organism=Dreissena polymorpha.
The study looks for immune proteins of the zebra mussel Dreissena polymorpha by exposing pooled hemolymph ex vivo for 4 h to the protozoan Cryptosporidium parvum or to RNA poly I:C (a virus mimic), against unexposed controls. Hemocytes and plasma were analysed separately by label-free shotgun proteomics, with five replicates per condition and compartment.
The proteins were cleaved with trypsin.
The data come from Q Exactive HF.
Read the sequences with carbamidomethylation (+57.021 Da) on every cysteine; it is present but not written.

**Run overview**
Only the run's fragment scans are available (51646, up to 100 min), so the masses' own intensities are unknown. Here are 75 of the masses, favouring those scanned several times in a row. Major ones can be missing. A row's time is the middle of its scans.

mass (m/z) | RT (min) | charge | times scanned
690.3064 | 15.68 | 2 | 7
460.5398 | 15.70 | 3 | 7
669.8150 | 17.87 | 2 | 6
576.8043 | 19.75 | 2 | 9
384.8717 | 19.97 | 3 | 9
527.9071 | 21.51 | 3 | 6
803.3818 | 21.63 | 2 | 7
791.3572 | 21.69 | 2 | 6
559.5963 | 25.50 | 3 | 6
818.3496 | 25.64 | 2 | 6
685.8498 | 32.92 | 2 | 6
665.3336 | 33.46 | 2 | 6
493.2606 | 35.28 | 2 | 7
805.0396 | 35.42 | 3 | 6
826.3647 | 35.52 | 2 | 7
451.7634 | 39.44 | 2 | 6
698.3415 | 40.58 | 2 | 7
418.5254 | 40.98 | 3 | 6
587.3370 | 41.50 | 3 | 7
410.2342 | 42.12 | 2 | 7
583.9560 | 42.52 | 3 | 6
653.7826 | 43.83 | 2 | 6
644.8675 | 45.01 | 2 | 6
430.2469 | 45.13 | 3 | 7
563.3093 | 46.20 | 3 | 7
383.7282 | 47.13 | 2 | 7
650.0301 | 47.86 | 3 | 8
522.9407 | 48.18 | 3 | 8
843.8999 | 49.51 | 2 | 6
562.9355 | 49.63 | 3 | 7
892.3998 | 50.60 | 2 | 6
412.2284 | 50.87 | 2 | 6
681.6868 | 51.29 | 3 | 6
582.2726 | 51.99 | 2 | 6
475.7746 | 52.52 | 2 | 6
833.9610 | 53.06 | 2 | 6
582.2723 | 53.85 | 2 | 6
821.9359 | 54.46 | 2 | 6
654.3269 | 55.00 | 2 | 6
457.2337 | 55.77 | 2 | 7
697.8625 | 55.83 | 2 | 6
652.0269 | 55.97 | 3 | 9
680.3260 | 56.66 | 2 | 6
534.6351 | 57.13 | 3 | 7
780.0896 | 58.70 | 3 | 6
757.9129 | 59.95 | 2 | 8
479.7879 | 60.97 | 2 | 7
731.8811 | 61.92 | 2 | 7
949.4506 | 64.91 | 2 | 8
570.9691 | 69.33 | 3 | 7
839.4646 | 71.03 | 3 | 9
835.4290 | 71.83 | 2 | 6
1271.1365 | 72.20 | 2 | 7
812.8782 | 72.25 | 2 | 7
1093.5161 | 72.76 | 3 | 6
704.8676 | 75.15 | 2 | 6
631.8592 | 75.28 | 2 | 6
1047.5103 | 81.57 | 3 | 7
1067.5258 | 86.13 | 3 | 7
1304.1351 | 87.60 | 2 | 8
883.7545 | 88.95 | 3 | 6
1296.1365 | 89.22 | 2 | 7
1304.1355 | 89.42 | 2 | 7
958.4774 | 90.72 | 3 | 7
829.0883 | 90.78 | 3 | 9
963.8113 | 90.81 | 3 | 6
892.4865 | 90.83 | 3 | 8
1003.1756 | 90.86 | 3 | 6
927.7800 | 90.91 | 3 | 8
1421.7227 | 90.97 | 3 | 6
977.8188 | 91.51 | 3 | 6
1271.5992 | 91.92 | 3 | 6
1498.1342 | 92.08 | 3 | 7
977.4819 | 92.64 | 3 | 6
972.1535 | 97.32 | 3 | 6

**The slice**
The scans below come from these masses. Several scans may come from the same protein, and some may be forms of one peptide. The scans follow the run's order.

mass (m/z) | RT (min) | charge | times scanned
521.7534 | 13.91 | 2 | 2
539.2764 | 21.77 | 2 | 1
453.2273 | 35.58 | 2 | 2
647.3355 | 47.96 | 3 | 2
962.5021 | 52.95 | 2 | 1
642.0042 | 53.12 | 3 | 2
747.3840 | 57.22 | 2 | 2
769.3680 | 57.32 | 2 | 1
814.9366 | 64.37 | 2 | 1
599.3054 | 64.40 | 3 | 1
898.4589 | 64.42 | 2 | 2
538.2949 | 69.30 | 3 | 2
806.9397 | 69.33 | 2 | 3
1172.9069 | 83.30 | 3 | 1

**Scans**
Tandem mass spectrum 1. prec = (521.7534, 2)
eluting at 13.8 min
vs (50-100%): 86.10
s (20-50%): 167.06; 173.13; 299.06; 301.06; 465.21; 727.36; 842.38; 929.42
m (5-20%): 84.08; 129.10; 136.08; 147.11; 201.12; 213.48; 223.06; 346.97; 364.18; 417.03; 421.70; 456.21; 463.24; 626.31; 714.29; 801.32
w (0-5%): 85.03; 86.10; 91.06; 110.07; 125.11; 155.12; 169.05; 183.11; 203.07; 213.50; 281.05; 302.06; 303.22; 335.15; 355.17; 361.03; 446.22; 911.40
Ion assignments: immonium K-NH3 84.08, immonium L/I 86.10, y1-H2O 129.10, immonium Y 136.08, y1 147.11, a2 173.13, b2-H2O 183.11, b2 201.12, internal SD 203.07, y2 303.22, y5 2+ 364.18, y6 2+ 421.70, y3-NH3 446.22, y7-H2O 2+ 456.21, y3 463.24, y7 2+ 465.21, y4 626.31, y5 727.36, y6 842.38, y7-H2O 911.40, y7 929.42
Peptide candidates:
- LSDTYCRK, 99%
Source protein: Reelin (DPMN_004902, A0A9D4RW06)

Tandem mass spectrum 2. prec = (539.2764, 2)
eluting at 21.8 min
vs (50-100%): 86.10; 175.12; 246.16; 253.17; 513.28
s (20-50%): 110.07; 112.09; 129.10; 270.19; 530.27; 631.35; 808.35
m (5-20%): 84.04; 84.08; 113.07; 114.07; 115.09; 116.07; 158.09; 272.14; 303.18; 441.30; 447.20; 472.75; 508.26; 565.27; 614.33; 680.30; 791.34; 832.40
Ion assignments: immonium Q-NH3 84.04, immonium L/I 86.10, immonium R-NH3 112.09, y1-NH3 158.09, y1 175.12, y2 246.16, b2-NH3 253.17, b2 270.19, y3-NH3 447.20, b4 513.28, p-H2O 2+ 530.27, y4 565.27, b5 614.33, y5 680.30, y6 808.35, b6 832.40
Peptide candidates:
- LRQDTW[Dioxidation]AR, 90%
Source protein: Reelin (DPMN_004902, A0A9D4RW06)

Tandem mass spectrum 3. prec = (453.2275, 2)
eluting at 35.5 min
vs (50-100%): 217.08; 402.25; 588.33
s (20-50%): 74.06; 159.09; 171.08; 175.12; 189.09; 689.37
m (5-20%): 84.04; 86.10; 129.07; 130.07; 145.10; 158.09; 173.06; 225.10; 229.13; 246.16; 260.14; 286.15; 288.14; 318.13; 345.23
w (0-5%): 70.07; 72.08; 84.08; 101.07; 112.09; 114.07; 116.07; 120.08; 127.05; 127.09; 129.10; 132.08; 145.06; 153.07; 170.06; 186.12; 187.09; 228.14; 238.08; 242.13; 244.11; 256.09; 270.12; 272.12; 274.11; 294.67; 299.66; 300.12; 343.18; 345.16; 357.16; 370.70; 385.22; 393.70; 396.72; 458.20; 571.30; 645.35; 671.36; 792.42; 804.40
Ion assignments: immonium V 72.08, a1 74.06, immonium R-NH3 112.09, y1-NH3 158.09, immonium W 159.09, y1 175.12, a2 189.09, b2 217.08, internal GVA 228.14, y2-NH3 229.13, internal WG 244.11, y2 246.16, internal TW-CO 260.14, internal TW-H2O 270.12, y5-NH3 2+ 286.15, internal TW 288.14, y5 2+ 294.67, b3-H2O 300.12, b3 318.13, internal WGV 343.18, internal TWG 345.16, y3 345.23, y4-NH3 385.22, y7-H2O 2+ 393.70, y4 402.25, y5-NH3 571.30, y5 588.33, y6-H2O 671.36, y6 689.37, y7 804.40
Peptide candidates:
- TDTWGVAR, 99%
Source protein: Reelin (DPMN_004902, A0A9D4RW06)

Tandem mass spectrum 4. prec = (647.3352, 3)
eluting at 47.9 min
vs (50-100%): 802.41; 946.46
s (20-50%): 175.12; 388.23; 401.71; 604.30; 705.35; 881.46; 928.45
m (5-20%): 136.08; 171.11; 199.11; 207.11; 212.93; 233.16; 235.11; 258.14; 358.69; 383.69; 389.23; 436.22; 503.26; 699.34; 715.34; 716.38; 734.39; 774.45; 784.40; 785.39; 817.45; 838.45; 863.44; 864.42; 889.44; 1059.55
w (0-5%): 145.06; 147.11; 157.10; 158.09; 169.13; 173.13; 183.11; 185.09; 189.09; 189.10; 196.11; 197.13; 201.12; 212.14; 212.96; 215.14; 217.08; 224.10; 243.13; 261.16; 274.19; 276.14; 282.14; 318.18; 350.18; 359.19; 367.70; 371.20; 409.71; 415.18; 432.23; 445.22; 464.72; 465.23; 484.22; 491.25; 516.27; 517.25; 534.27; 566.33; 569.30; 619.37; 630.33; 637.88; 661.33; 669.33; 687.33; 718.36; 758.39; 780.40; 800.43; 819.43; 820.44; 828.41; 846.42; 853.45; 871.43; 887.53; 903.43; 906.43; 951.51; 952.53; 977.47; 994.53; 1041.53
Ion assignments: internal GS 145.06, internal SP-CO 157.10, y1-NH3 158.09, internal IG 171.11, internal SI-CO 173.13, y1 175.12, internal SI-H2O 183.11, internal SP 185.09, internal TD-CO 189.09, internal PT 199.11, internal SI 201.12, internal SF-CO 207.11, b2-CH4SO 212.14, internal TD 217.08, internal FI-CO 233.16, internal SF 235.11, internal IGS 258.14, internal FI 261.16, y2 274.19, b2 276.14, internal FIG 318.18, b6-H2O 2+ 358.69, b6-NH3 2+ 359.19, b6 2+ 367.70, y3-NH3 371.20, y3 388.23, y7 2+ 401.71, internal PTTD 415.18, b7-H2O 2+ 432.23, y8-H2O 2+ 436.22, y8 2+ 445.22, y9-H2O 2+ 464.72, y4 503.26, b4-NH3 517.25, b4 534.27, y5 604.30, b5-NH3 630.33, y6 705.35, b6-H2O 716.38, b6 734.39, y7-H2O 784.40, y7-NH3 785.39, y7 802.41, b7-H2O 863.44, b7-NH3 864.42, y8-H2O 871.43, b7 881.46, y8 889.44, y9-H2O 928.45, y9 946.46, b8 994.53, y10-H2O 1041.53, y10 1059.55
Peptide candidates:
- KM[Oxidation]K[Carbamyl]SISFIGSPTTDNVR, 80%
- K[Carbamyl]M[Oxidation]KSISFIGSPTTDNVR, 5%
Source protein: Reelin (DPMN_004902, A0A9D4RW06)

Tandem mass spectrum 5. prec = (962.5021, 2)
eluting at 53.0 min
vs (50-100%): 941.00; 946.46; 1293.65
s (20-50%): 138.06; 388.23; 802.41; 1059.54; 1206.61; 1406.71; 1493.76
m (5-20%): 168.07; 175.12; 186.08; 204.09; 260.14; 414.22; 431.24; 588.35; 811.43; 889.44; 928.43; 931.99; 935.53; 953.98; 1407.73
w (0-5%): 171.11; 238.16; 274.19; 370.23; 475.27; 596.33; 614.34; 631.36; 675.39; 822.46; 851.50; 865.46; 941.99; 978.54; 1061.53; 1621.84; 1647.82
Ion assignments: internal IG 171.11, y1 175.12, internal MK 260.14, y2 274.19, y3 388.23, b3-NH3 414.22, b3 431.24, b5-NH3 614.34, b5 631.36, y7 802.41, y15 2+ 811.43, b7 865.46, y8 889.44, y9 946.46, p-NH3 2+ 953.98, b8 978.54, y10 1059.54, y11 1206.61, y12 1293.65, y13 1406.71, y14 1493.76, y15 1621.84
Peptide candidates:
- K[Carbamyl]MKSISFIGSPTTDNVR, 60%
- KMK[Carbamyl]SISFIGSPTTDNVR, 15%
- [Carbamyl]-KMKSISFIGSPTTDNVR, 15%
Source protein: Reelin (DPMN_004902, A0A9D4RW06)

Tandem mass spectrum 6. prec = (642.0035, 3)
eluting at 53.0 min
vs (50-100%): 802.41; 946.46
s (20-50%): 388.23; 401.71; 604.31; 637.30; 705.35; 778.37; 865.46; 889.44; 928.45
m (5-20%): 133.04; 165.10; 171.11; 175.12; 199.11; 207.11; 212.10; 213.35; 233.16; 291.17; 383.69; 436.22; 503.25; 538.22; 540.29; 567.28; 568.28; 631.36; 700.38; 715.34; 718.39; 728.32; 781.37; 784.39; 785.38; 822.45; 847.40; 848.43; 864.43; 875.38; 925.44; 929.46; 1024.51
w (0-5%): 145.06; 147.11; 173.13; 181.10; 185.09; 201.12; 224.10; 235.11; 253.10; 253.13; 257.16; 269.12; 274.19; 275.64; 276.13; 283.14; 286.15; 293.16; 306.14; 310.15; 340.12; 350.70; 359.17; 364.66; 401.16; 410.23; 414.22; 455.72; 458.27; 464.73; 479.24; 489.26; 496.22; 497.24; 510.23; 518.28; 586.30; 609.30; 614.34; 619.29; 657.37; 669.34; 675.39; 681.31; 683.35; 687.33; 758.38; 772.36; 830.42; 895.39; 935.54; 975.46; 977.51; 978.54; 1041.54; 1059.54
Ion assignments: internal GS 145.06, internal IG 171.11, internal SI-CO 173.13, y1 175.12, internal PT-H2O 181.10, internal SP 185.09, internal PT 199.11, internal SI 201.12, internal SF-CO 207.11, internal SF 235.11, y2-NH3 257.16, y2 274.19, b6-H2O 2+ 350.70, y3 388.23, y7 2+ 401.71, b3-NH3 414.22, y8-H2O 2+ 436.22, y9-H2O 2+ 464.73, y4 503.25, y5-H2O 586.30, y5 604.31, b5-NH3 614.34, b5 631.36, y6-H2O 687.33, b6-H2O 700.38, y6 705.35, b6 718.39, y7-H2O 784.39, y7-NH3 785.38, y7 802.41, b7-NH3 848.43, b7 865.46, y8 889.44, y9-H2O 928.45, y9 946.46, b8 978.54, y10-H2O 1041.54, y10 1059.54
Peptide candidates:
- K[Carbamyl]MKSISFIGSPTTDNVR, 60%
- KMK[Carbamyl]SISFIGSPTTDNVR, 30%
Source protein: Reelin (DPMN_004902, A0A9D4RW06)

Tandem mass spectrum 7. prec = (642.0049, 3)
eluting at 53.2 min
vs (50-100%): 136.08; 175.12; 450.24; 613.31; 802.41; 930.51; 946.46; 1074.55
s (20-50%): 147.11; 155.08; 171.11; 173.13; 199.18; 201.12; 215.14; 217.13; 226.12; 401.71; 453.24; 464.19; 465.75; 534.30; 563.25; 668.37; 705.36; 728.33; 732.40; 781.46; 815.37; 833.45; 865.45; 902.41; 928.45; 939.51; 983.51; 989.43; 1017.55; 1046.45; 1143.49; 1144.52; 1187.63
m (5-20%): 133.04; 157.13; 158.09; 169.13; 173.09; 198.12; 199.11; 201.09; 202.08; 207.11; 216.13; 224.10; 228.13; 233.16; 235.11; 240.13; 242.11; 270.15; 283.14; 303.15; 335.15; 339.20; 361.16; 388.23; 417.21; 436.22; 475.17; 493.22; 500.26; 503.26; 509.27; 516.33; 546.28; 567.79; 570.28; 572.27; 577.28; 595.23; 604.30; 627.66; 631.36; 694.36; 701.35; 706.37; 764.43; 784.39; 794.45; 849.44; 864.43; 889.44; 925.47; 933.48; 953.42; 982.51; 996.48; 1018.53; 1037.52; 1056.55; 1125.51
Ion assignments: y1-NH3 158.09, y1 175.12, internal GSP-H2O 224.10, internal GSP 242.11, b2 303.15, y3 388.23, y7 2+ 401.71, y8-H2O 2+ 436.22, b4-H2O 500.26, y4 503.26, y5 604.30, b5 631.36, y6 705.36, y7-H2O 784.39, y7 802.41, b7 865.45, y8 889.44, y9-H2O 928.45, y9 946.46, b9-H2O 1017.55, b9-NH3 1018.53
Peptide candidates:
- K[Carbamyl]MKSISFIGSPTTDNVR, 85%
Source protein: Reelin (DPMN_004902, A0A9D4RW06)

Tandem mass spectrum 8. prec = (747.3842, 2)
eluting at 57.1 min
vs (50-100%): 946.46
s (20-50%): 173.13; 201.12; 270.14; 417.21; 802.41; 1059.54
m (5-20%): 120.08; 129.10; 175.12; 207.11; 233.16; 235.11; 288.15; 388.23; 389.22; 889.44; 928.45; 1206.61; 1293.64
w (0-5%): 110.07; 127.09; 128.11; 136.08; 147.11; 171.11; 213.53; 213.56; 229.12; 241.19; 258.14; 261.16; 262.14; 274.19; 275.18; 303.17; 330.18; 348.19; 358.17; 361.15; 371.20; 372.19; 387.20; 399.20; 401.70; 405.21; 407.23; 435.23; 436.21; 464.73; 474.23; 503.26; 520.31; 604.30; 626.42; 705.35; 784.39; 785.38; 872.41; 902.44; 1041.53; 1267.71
Against scan 7, this peptide measures about 430.24 Da lighter. The peaks in common include scan 7's y3, y4, y5, y6, y7, y7 2+, y8 and y9. Moved by the same mass: that scan's b5 to 201.12 (b2 here).
Ion assignments: immonium F 120.08, internal IG 171.11, a2 173.13, y1 175.12, b2 201.12, internal SF-CO 207.11, internal FI-CO 233.16, internal SF 235.11, internal IGS 258.14, internal FI 261.16, b3-H2O 270.14, y2 274.19, b3 288.15, internal ISF-H2O 330.18, internal ISF 348.19, y3-NH3 371.20, y3 388.23, y7 2+ 401.70, internal SFIG 405.21, a4 407.23, b4-H2O 417.21, b4 435.23, y8-H2O 2+ 436.21, y9-H2O 2+ 464.73, y4 503.26, y5 604.30, y6 705.35, y7-H2O 784.39, y7-NH3 785.38, y7 802.41, y8-NH3 872.41, y8 889.44, y9-H2O 928.45, y9 946.46, y10-H2O 1041.53, y10 1059.54, y11 1206.61, y12 1293.64
Peptide candidates:
- SISFIGSPTTDNVR, 99%
Source protein: Reelin (DPMN_004902, A0A9D4RW06)

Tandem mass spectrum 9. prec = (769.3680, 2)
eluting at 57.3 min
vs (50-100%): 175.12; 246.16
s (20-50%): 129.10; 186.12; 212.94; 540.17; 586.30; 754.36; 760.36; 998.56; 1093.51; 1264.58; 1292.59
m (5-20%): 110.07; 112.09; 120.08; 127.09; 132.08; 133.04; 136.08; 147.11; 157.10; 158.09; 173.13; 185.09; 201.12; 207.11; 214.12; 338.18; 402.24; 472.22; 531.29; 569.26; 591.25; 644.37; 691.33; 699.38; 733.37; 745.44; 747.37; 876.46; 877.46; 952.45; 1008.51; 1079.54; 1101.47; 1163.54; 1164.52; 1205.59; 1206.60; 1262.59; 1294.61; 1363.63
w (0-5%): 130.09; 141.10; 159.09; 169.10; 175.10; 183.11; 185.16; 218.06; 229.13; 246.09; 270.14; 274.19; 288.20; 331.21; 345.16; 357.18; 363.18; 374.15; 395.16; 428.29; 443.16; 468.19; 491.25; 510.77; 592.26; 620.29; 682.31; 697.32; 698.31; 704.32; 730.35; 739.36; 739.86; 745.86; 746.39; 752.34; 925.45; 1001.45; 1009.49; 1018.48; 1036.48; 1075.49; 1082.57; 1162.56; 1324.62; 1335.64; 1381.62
Ion assignments: immonium R-NH3 112.09, a2 157.10, y1-NH3 158.09, y1 175.12, b2 185.09, y2-NH3 229.13, y2 246.16, y3-H2O 357.18, y4-NH3 472.22, b5 540.17, y5-NH3 569.26, y5 586.30, y6 699.38, p-H2O 2+ 760.36, b9 952.45, y9 998.56, b11 1163.54, y11-NH3 1205.59, b12 1292.59, y12-H2O 1335.64, b13 1363.63
Peptide candidates:
- SPMSDSVLLPNEAR + a sodium ion in place of a proton (+21.982 Da) (site open), 90%
Source protein: Reelin (DPMN_004902, A0A9D4RW06)

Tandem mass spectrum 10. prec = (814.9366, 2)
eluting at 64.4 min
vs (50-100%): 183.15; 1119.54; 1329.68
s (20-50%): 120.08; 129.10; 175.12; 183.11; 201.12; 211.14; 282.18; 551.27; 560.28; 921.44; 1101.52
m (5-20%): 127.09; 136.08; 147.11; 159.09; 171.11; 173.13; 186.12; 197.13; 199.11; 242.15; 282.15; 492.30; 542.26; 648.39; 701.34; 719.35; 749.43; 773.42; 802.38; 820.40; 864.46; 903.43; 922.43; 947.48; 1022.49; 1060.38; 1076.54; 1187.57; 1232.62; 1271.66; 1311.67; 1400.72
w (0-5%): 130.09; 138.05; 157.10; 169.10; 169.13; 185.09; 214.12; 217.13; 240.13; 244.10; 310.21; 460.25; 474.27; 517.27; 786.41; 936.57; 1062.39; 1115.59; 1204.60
Ion assignments: internal PS-CO 157.10, immonium W 159.09, internal VP-CO 169.13, internal PT-CO 171.11, a2 173.13, y1 175.12, b2-H2O 183.11, internal PL-CO 183.15, internal PS 185.09, internal VP 197.13, internal PT 199.11, b2 201.12, internal PL 211.14, b3-H2O 282.18, internal VPL 310.21, y4 460.25, y5 517.27, y10-H2O 2+ 551.27, y10 2+ 560.28, y6-H2O 701.34, y6 719.35, y7-H2O 802.38, y7 820.40, y8-H2O 903.43, y8 921.44, y9 1022.49, y10-H2O 1101.52, y10 1119.54, y11 1232.62, y12-H2O 1311.67, y12 1329.68
Peptide candidates:
- VTVPLPTTTW[Oxidation]GPSTR, 90%
Source protein: Reelin (DPMN_004902, A0A9D4RW06)

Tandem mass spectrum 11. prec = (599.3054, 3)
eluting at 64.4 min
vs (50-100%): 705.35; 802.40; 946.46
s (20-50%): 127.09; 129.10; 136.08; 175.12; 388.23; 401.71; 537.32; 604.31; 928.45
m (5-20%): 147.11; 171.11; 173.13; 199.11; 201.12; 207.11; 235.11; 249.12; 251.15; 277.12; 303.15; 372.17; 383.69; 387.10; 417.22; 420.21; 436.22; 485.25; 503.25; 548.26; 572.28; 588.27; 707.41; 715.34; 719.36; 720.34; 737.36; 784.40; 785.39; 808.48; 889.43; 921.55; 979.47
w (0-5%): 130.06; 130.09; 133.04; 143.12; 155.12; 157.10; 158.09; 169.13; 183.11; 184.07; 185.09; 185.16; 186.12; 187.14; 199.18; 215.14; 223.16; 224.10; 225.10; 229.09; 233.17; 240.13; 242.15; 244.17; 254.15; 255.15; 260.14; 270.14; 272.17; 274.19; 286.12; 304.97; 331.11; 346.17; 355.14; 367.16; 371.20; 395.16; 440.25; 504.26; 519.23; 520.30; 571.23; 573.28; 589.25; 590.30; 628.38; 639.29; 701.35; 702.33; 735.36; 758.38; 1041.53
Compared with scan 7, the neutral mass is about 128.10 Da lighter. Shared peaks include that scan's y3, y4, y5, y6, y7, y7 2+, y8 and y9. Shifted by that mass: scan 7's b7 to 737.36 (b6 here).
Ion assignments: internal IG-CO 143.12, internal SP-CO 157.10, y1-NH3 158.09, internal IG 171.11, internal SI-CO 173.13, y1 175.12, internal SI-H2O 183.11, internal SP 185.09, internal PT 199.11, internal SI 201.12, internal SF-CO 207.11, internal SF 235.11, y2 274.19, b2-NH3 286.12, b2 303.15, y3-NH3 371.20, b3-H2O 372.17, y3 388.23, y7 2+ 401.71, b7-NH3 2+ 417.22, y8-H2O 2+ 436.22, b4-H2O 485.25, y4 503.25, b5-H2O 572.28, b5-NH3 573.28, b5 590.30, y5 604.31, y6 705.35, b6-H2O 719.36, b6-NH3 720.34, b6 737.36, y7-H2O 784.40, y7 802.40, y8 889.43, y9-H2O 928.45, y9 946.46, y10-H2O 1041.53
Peptide candidates:
- MK[Carbamyl]SISFIGSPTTDNVR, 85%
Source protein: Reelin (DPMN_004902, A0A9D4RW06)

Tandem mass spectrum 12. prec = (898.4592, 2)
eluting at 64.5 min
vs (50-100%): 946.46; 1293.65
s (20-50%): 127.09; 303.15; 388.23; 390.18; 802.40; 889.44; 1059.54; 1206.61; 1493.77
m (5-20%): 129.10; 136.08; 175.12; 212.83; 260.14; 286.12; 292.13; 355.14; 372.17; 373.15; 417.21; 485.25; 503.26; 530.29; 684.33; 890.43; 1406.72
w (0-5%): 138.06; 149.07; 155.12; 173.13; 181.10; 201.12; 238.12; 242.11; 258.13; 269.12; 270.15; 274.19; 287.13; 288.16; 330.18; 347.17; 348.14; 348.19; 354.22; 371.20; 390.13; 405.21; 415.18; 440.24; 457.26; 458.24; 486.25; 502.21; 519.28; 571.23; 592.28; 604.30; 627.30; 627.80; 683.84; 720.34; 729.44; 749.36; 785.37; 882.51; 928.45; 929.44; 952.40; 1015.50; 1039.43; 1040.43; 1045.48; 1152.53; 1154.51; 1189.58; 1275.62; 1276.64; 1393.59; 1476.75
The same neutral mass as scan 11, in a different charge state and at about the same time. Shared peaks include that scan's b2, y1, y2, y3, y5, y7, y8 and y9.
Ion assignments: internal SI-CO 173.13, y1 175.12, internal SI 201.12, internal GSP 242.11, internal SIS-H2O 270.15, y2 274.19, b2-NH3 286.12, internal SIS 288.16, b2 303.15, internal ISF-H2O 330.18, internal ISF 348.19, y3-NH3 371.20, b3-H2O 372.17, b3-NH3 373.15, y3 388.23, b3 390.18, internal PTTD 415.18, b4-H2O 485.25, b4 503.26, y5 604.30, b6-NH3 720.34, y7-NH3 785.37, y7 802.40, y8 889.44, b8-NH3 890.43, y9-H2O 928.45, y9-NH3 929.44, y9 946.46, y10 1059.54, y11-NH3 1189.58, y11 1206.61, b12-H2O 1275.62, b12 1293.65, y13 1406.72, y14-NH3 1476.75, y14 1493.77
Peptide candidates:
- MK[Carbamyl]SISFIGSPTTDNVR, 90%
Source protein: Reelin (DPMN_004902, A0A9D4RW06)

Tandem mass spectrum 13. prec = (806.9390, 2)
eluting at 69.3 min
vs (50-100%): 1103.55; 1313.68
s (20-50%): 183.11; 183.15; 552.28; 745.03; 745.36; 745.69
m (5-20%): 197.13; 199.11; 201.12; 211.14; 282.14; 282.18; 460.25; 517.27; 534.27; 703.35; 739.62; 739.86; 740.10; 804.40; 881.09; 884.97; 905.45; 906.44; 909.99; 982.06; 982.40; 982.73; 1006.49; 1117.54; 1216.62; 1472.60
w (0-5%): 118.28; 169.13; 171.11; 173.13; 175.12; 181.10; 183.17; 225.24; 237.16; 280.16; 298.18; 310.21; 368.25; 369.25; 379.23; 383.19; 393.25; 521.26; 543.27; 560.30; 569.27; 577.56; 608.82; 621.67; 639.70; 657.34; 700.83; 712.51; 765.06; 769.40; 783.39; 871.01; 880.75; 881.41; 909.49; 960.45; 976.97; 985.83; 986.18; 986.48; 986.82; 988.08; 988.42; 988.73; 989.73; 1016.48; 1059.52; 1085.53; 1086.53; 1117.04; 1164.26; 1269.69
Against scan 10, the neutral mass is about 16.00 Da lighter. Shared peaks include scan 10's b2, y1, y4 and y5. Shifted by that mass: that scan's y6 to 703.35, y7 to 804.40, y8 to 905.45, y9 to 1006.49, y10 to 1103.55.
Ion assignments: internal VP-CO 169.13, internal PT-CO 171.11, a2 173.13, y1 175.12, internal PT-H2O 181.10, b2-H2O 183.11, internal PL-CO 183.15, internal VP 197.13, internal PT 199.11, b2 201.12, internal PL 211.14, internal TVP-H2O 280.16, b3-H2O 282.18, internal TVP 298.18, internal VPL 310.21, b4-H2O 379.23, y4 460.25, y5 517.27, y10-H2O 2+ 543.27, y10 2+ 552.28, y11 2+ 608.82, y12 2+ 657.34, y6 703.35, y7 804.40, y8 905.45, y9 1006.49, y10-H2O 1085.53, y10-NH3 1086.53, y10 1103.55, y11 1216.62, y12 1313.68
Peptide candidates:
- VTVPLPTTTWGPSTR, 99%
Source protein: Reelin (DPMN_004902, A0A9D4RW06)

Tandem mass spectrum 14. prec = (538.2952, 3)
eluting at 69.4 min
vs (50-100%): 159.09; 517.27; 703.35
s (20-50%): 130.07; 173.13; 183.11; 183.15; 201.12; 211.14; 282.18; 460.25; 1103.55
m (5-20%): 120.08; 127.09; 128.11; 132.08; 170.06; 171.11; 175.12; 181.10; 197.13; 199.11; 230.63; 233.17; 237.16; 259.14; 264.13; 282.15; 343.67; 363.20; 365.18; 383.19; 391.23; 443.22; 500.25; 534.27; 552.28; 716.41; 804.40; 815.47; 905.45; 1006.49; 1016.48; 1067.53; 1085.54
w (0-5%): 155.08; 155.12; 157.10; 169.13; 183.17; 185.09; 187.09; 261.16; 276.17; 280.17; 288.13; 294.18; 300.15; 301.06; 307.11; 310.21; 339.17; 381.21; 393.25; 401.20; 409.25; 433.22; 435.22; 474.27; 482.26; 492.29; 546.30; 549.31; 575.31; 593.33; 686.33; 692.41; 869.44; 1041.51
The same neutral mass as scan 13, in a different charge state and at about the same time. The peaks in common include scan 13's y4, y5, y6, y7, y8, y9, y10 and y10 2+.
Ion assignments: internal GP-CO 127.09, internal GP 155.08, internal PS-CO 157.10, immonium W 159.09, internal VP-CO 169.13, internal PT-CO 171.11, a2 173.13, y1 175.12, internal PT-H2O 181.10, b2-H2O 183.11, internal PL-CO 183.15, internal PS 185.09, internal VP 197.13, internal PT 199.11, b2 201.12, internal PL 211.14, y4 2+ 230.63, y5 2+ 259.14, y2 276.17, internal PTT-H2O 282.15, b3-H2O 282.18, internal TW 288.13, internal PTT 300.15, internal VPL 310.21, y6-NH3 2+ 343.67, y3 363.20, internal PTTT 401.20, internal PLPT 409.25, y4-NH3 443.22, y4 460.25, y5-NH3 500.25, y5 517.27, y10 2+ 552.28, y6-NH3 686.33, y6 703.35, y7 804.40, y8 905.45, y9 1006.49, y10-H2O 1085.54, y10 1103.55
Peptide candidates:
- VTVPLPTTTWGPSTR, 99%
Source protein: Reelin (DPMN_004902, A0A9D4RW06)
Apparently also in the isolation window: FLVGILGSNR, 2+, precursor 538.32. Ions: b2 261.16, y4 433.22, y5 546.30, y7 716.41, y8 815.47

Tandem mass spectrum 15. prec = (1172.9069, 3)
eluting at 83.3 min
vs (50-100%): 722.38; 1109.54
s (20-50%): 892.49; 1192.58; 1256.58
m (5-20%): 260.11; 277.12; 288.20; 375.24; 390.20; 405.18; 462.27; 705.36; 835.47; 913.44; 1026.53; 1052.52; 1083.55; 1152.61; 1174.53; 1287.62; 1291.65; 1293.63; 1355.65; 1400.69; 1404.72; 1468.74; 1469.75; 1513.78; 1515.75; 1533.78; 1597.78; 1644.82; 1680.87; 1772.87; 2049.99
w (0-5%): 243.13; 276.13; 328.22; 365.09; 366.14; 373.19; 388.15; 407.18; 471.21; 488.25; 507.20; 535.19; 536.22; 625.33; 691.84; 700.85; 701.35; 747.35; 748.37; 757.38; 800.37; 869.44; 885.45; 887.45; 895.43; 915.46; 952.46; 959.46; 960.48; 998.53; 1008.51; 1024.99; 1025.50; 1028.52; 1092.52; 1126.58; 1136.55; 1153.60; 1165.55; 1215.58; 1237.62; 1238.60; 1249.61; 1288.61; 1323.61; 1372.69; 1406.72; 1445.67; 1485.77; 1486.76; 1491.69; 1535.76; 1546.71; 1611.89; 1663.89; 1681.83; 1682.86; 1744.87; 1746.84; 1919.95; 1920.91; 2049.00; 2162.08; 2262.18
Ion assignments: internal EL 243.13, internal MQ 260.11, internal QF 276.13, internal FE 277.12, y2 288.20, b3 328.22, internal M[Oxidation]GC 365.09, internal IMQ 373.19, y3 375.24, internal FEL 390.20, internal QFE 405.18, internal MQF 407.18, y4 462.27, internal MQFE 536.22, y5 625.33, b13-H2O 2+ 691.84, b13 2+ 700.85, b13 2+ isotope 701.35, y6-NH3 705.36, y6 722.38, b14 2+ 757.38, y7 835.47, a8 885.45, y8 892.49, b8-H2O 895.43, b8 913.44, b17 2+ 960.48, a9 998.53, b9-H2O 1008.51, b18 2+ 1024.99, b18 2+ isotope 1025.50, b9 1026.53, y9 1052.52, b10 1083.55, y10-NH3 1092.52, y10 1109.54, y11-CH4SO 1192.58, b12 1237.62, y11 1256.58, y12-CH4SO 1291.65, y23-H2O 2+ 1293.63, y12 1355.65, a13 1372.69, b13 1400.69, y13 1468.74, y13 isotope 1469.75, b14 1513.78, y14-CH4SO 1533.78, y14 1597.78, b15 1644.82, y15 1744.87, b16 1772.87, b17 1919.95, b18 2049.00, b19 2162.08
Peptide candidates:
- LLTTESMHIGPGYIMQFELVM[Oxidation]GCGLPYSSLR, 99%
Source protein: Reelin (DPMN_004902, A0A9D4RW06)

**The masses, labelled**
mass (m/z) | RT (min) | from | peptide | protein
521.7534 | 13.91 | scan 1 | LSDTYCRK | Reelin (A0A9D4RW06)
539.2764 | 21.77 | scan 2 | LRQDTW[Dioxidation]AR | Reelin (A0A9D4RW06)
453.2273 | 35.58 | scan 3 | TDTWGVAR | Reelin (A0A9D4RW06)
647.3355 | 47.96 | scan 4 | KM[Oxidation]K[Carbamyl]SISFIGSPTTDNVR (site uncertain) | Reelin (A0A9D4RW06)
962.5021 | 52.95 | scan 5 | K[Carbamyl]MKSISFIGSPTTDNVR (site uncertain) | Reelin (A0A9D4RW06)
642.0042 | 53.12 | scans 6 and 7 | K[Carbamyl]MKSISFIGSPTTDNVR | Reelin (A0A9D4RW06)
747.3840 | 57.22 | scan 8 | SISFIGSPTTDNVR | Reelin (A0A9D4RW06)
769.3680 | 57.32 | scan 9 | SPMSDSVLLPNEAR + a sodium ion in place of a proton (+21.982 Da) (site open) | Reelin (A0A9D4RW06)
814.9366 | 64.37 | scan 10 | VTVPLPTTTW[Oxidation]GPSTR | Reelin (A0A9D4RW06)
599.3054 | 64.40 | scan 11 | MK[Carbamyl]SISFIGSPTTDNVR | Reelin (A0A9D4RW06)
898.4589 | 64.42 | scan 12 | MK[Carbamyl]SISFIGSPTTDNVR | Reelin (A0A9D4RW06)
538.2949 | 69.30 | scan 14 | VTVPLPTTTWGPSTR | Reelin (A0A9D4RW06)
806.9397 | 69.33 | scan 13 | VTVPLPTTTWGPSTR | Reelin (A0A9D4RW06)
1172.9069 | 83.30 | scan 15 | LLTTESMHIGPGYIMQFELVM[Oxidation]GCGLPYSSLR | Reelin (A0A9D4RW06)

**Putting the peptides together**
- Scans 1, 2, 3, 4, 5, 6, 7, 8, 9, 10, 11, 12, 13, 14 and 15: 9 peptides of Reelin (DPMN_004902, A0A9D4RW06). These scans cover residues 934-947, 1004-1058, 1107-1121 and 1124-1139 of its 1178 residues.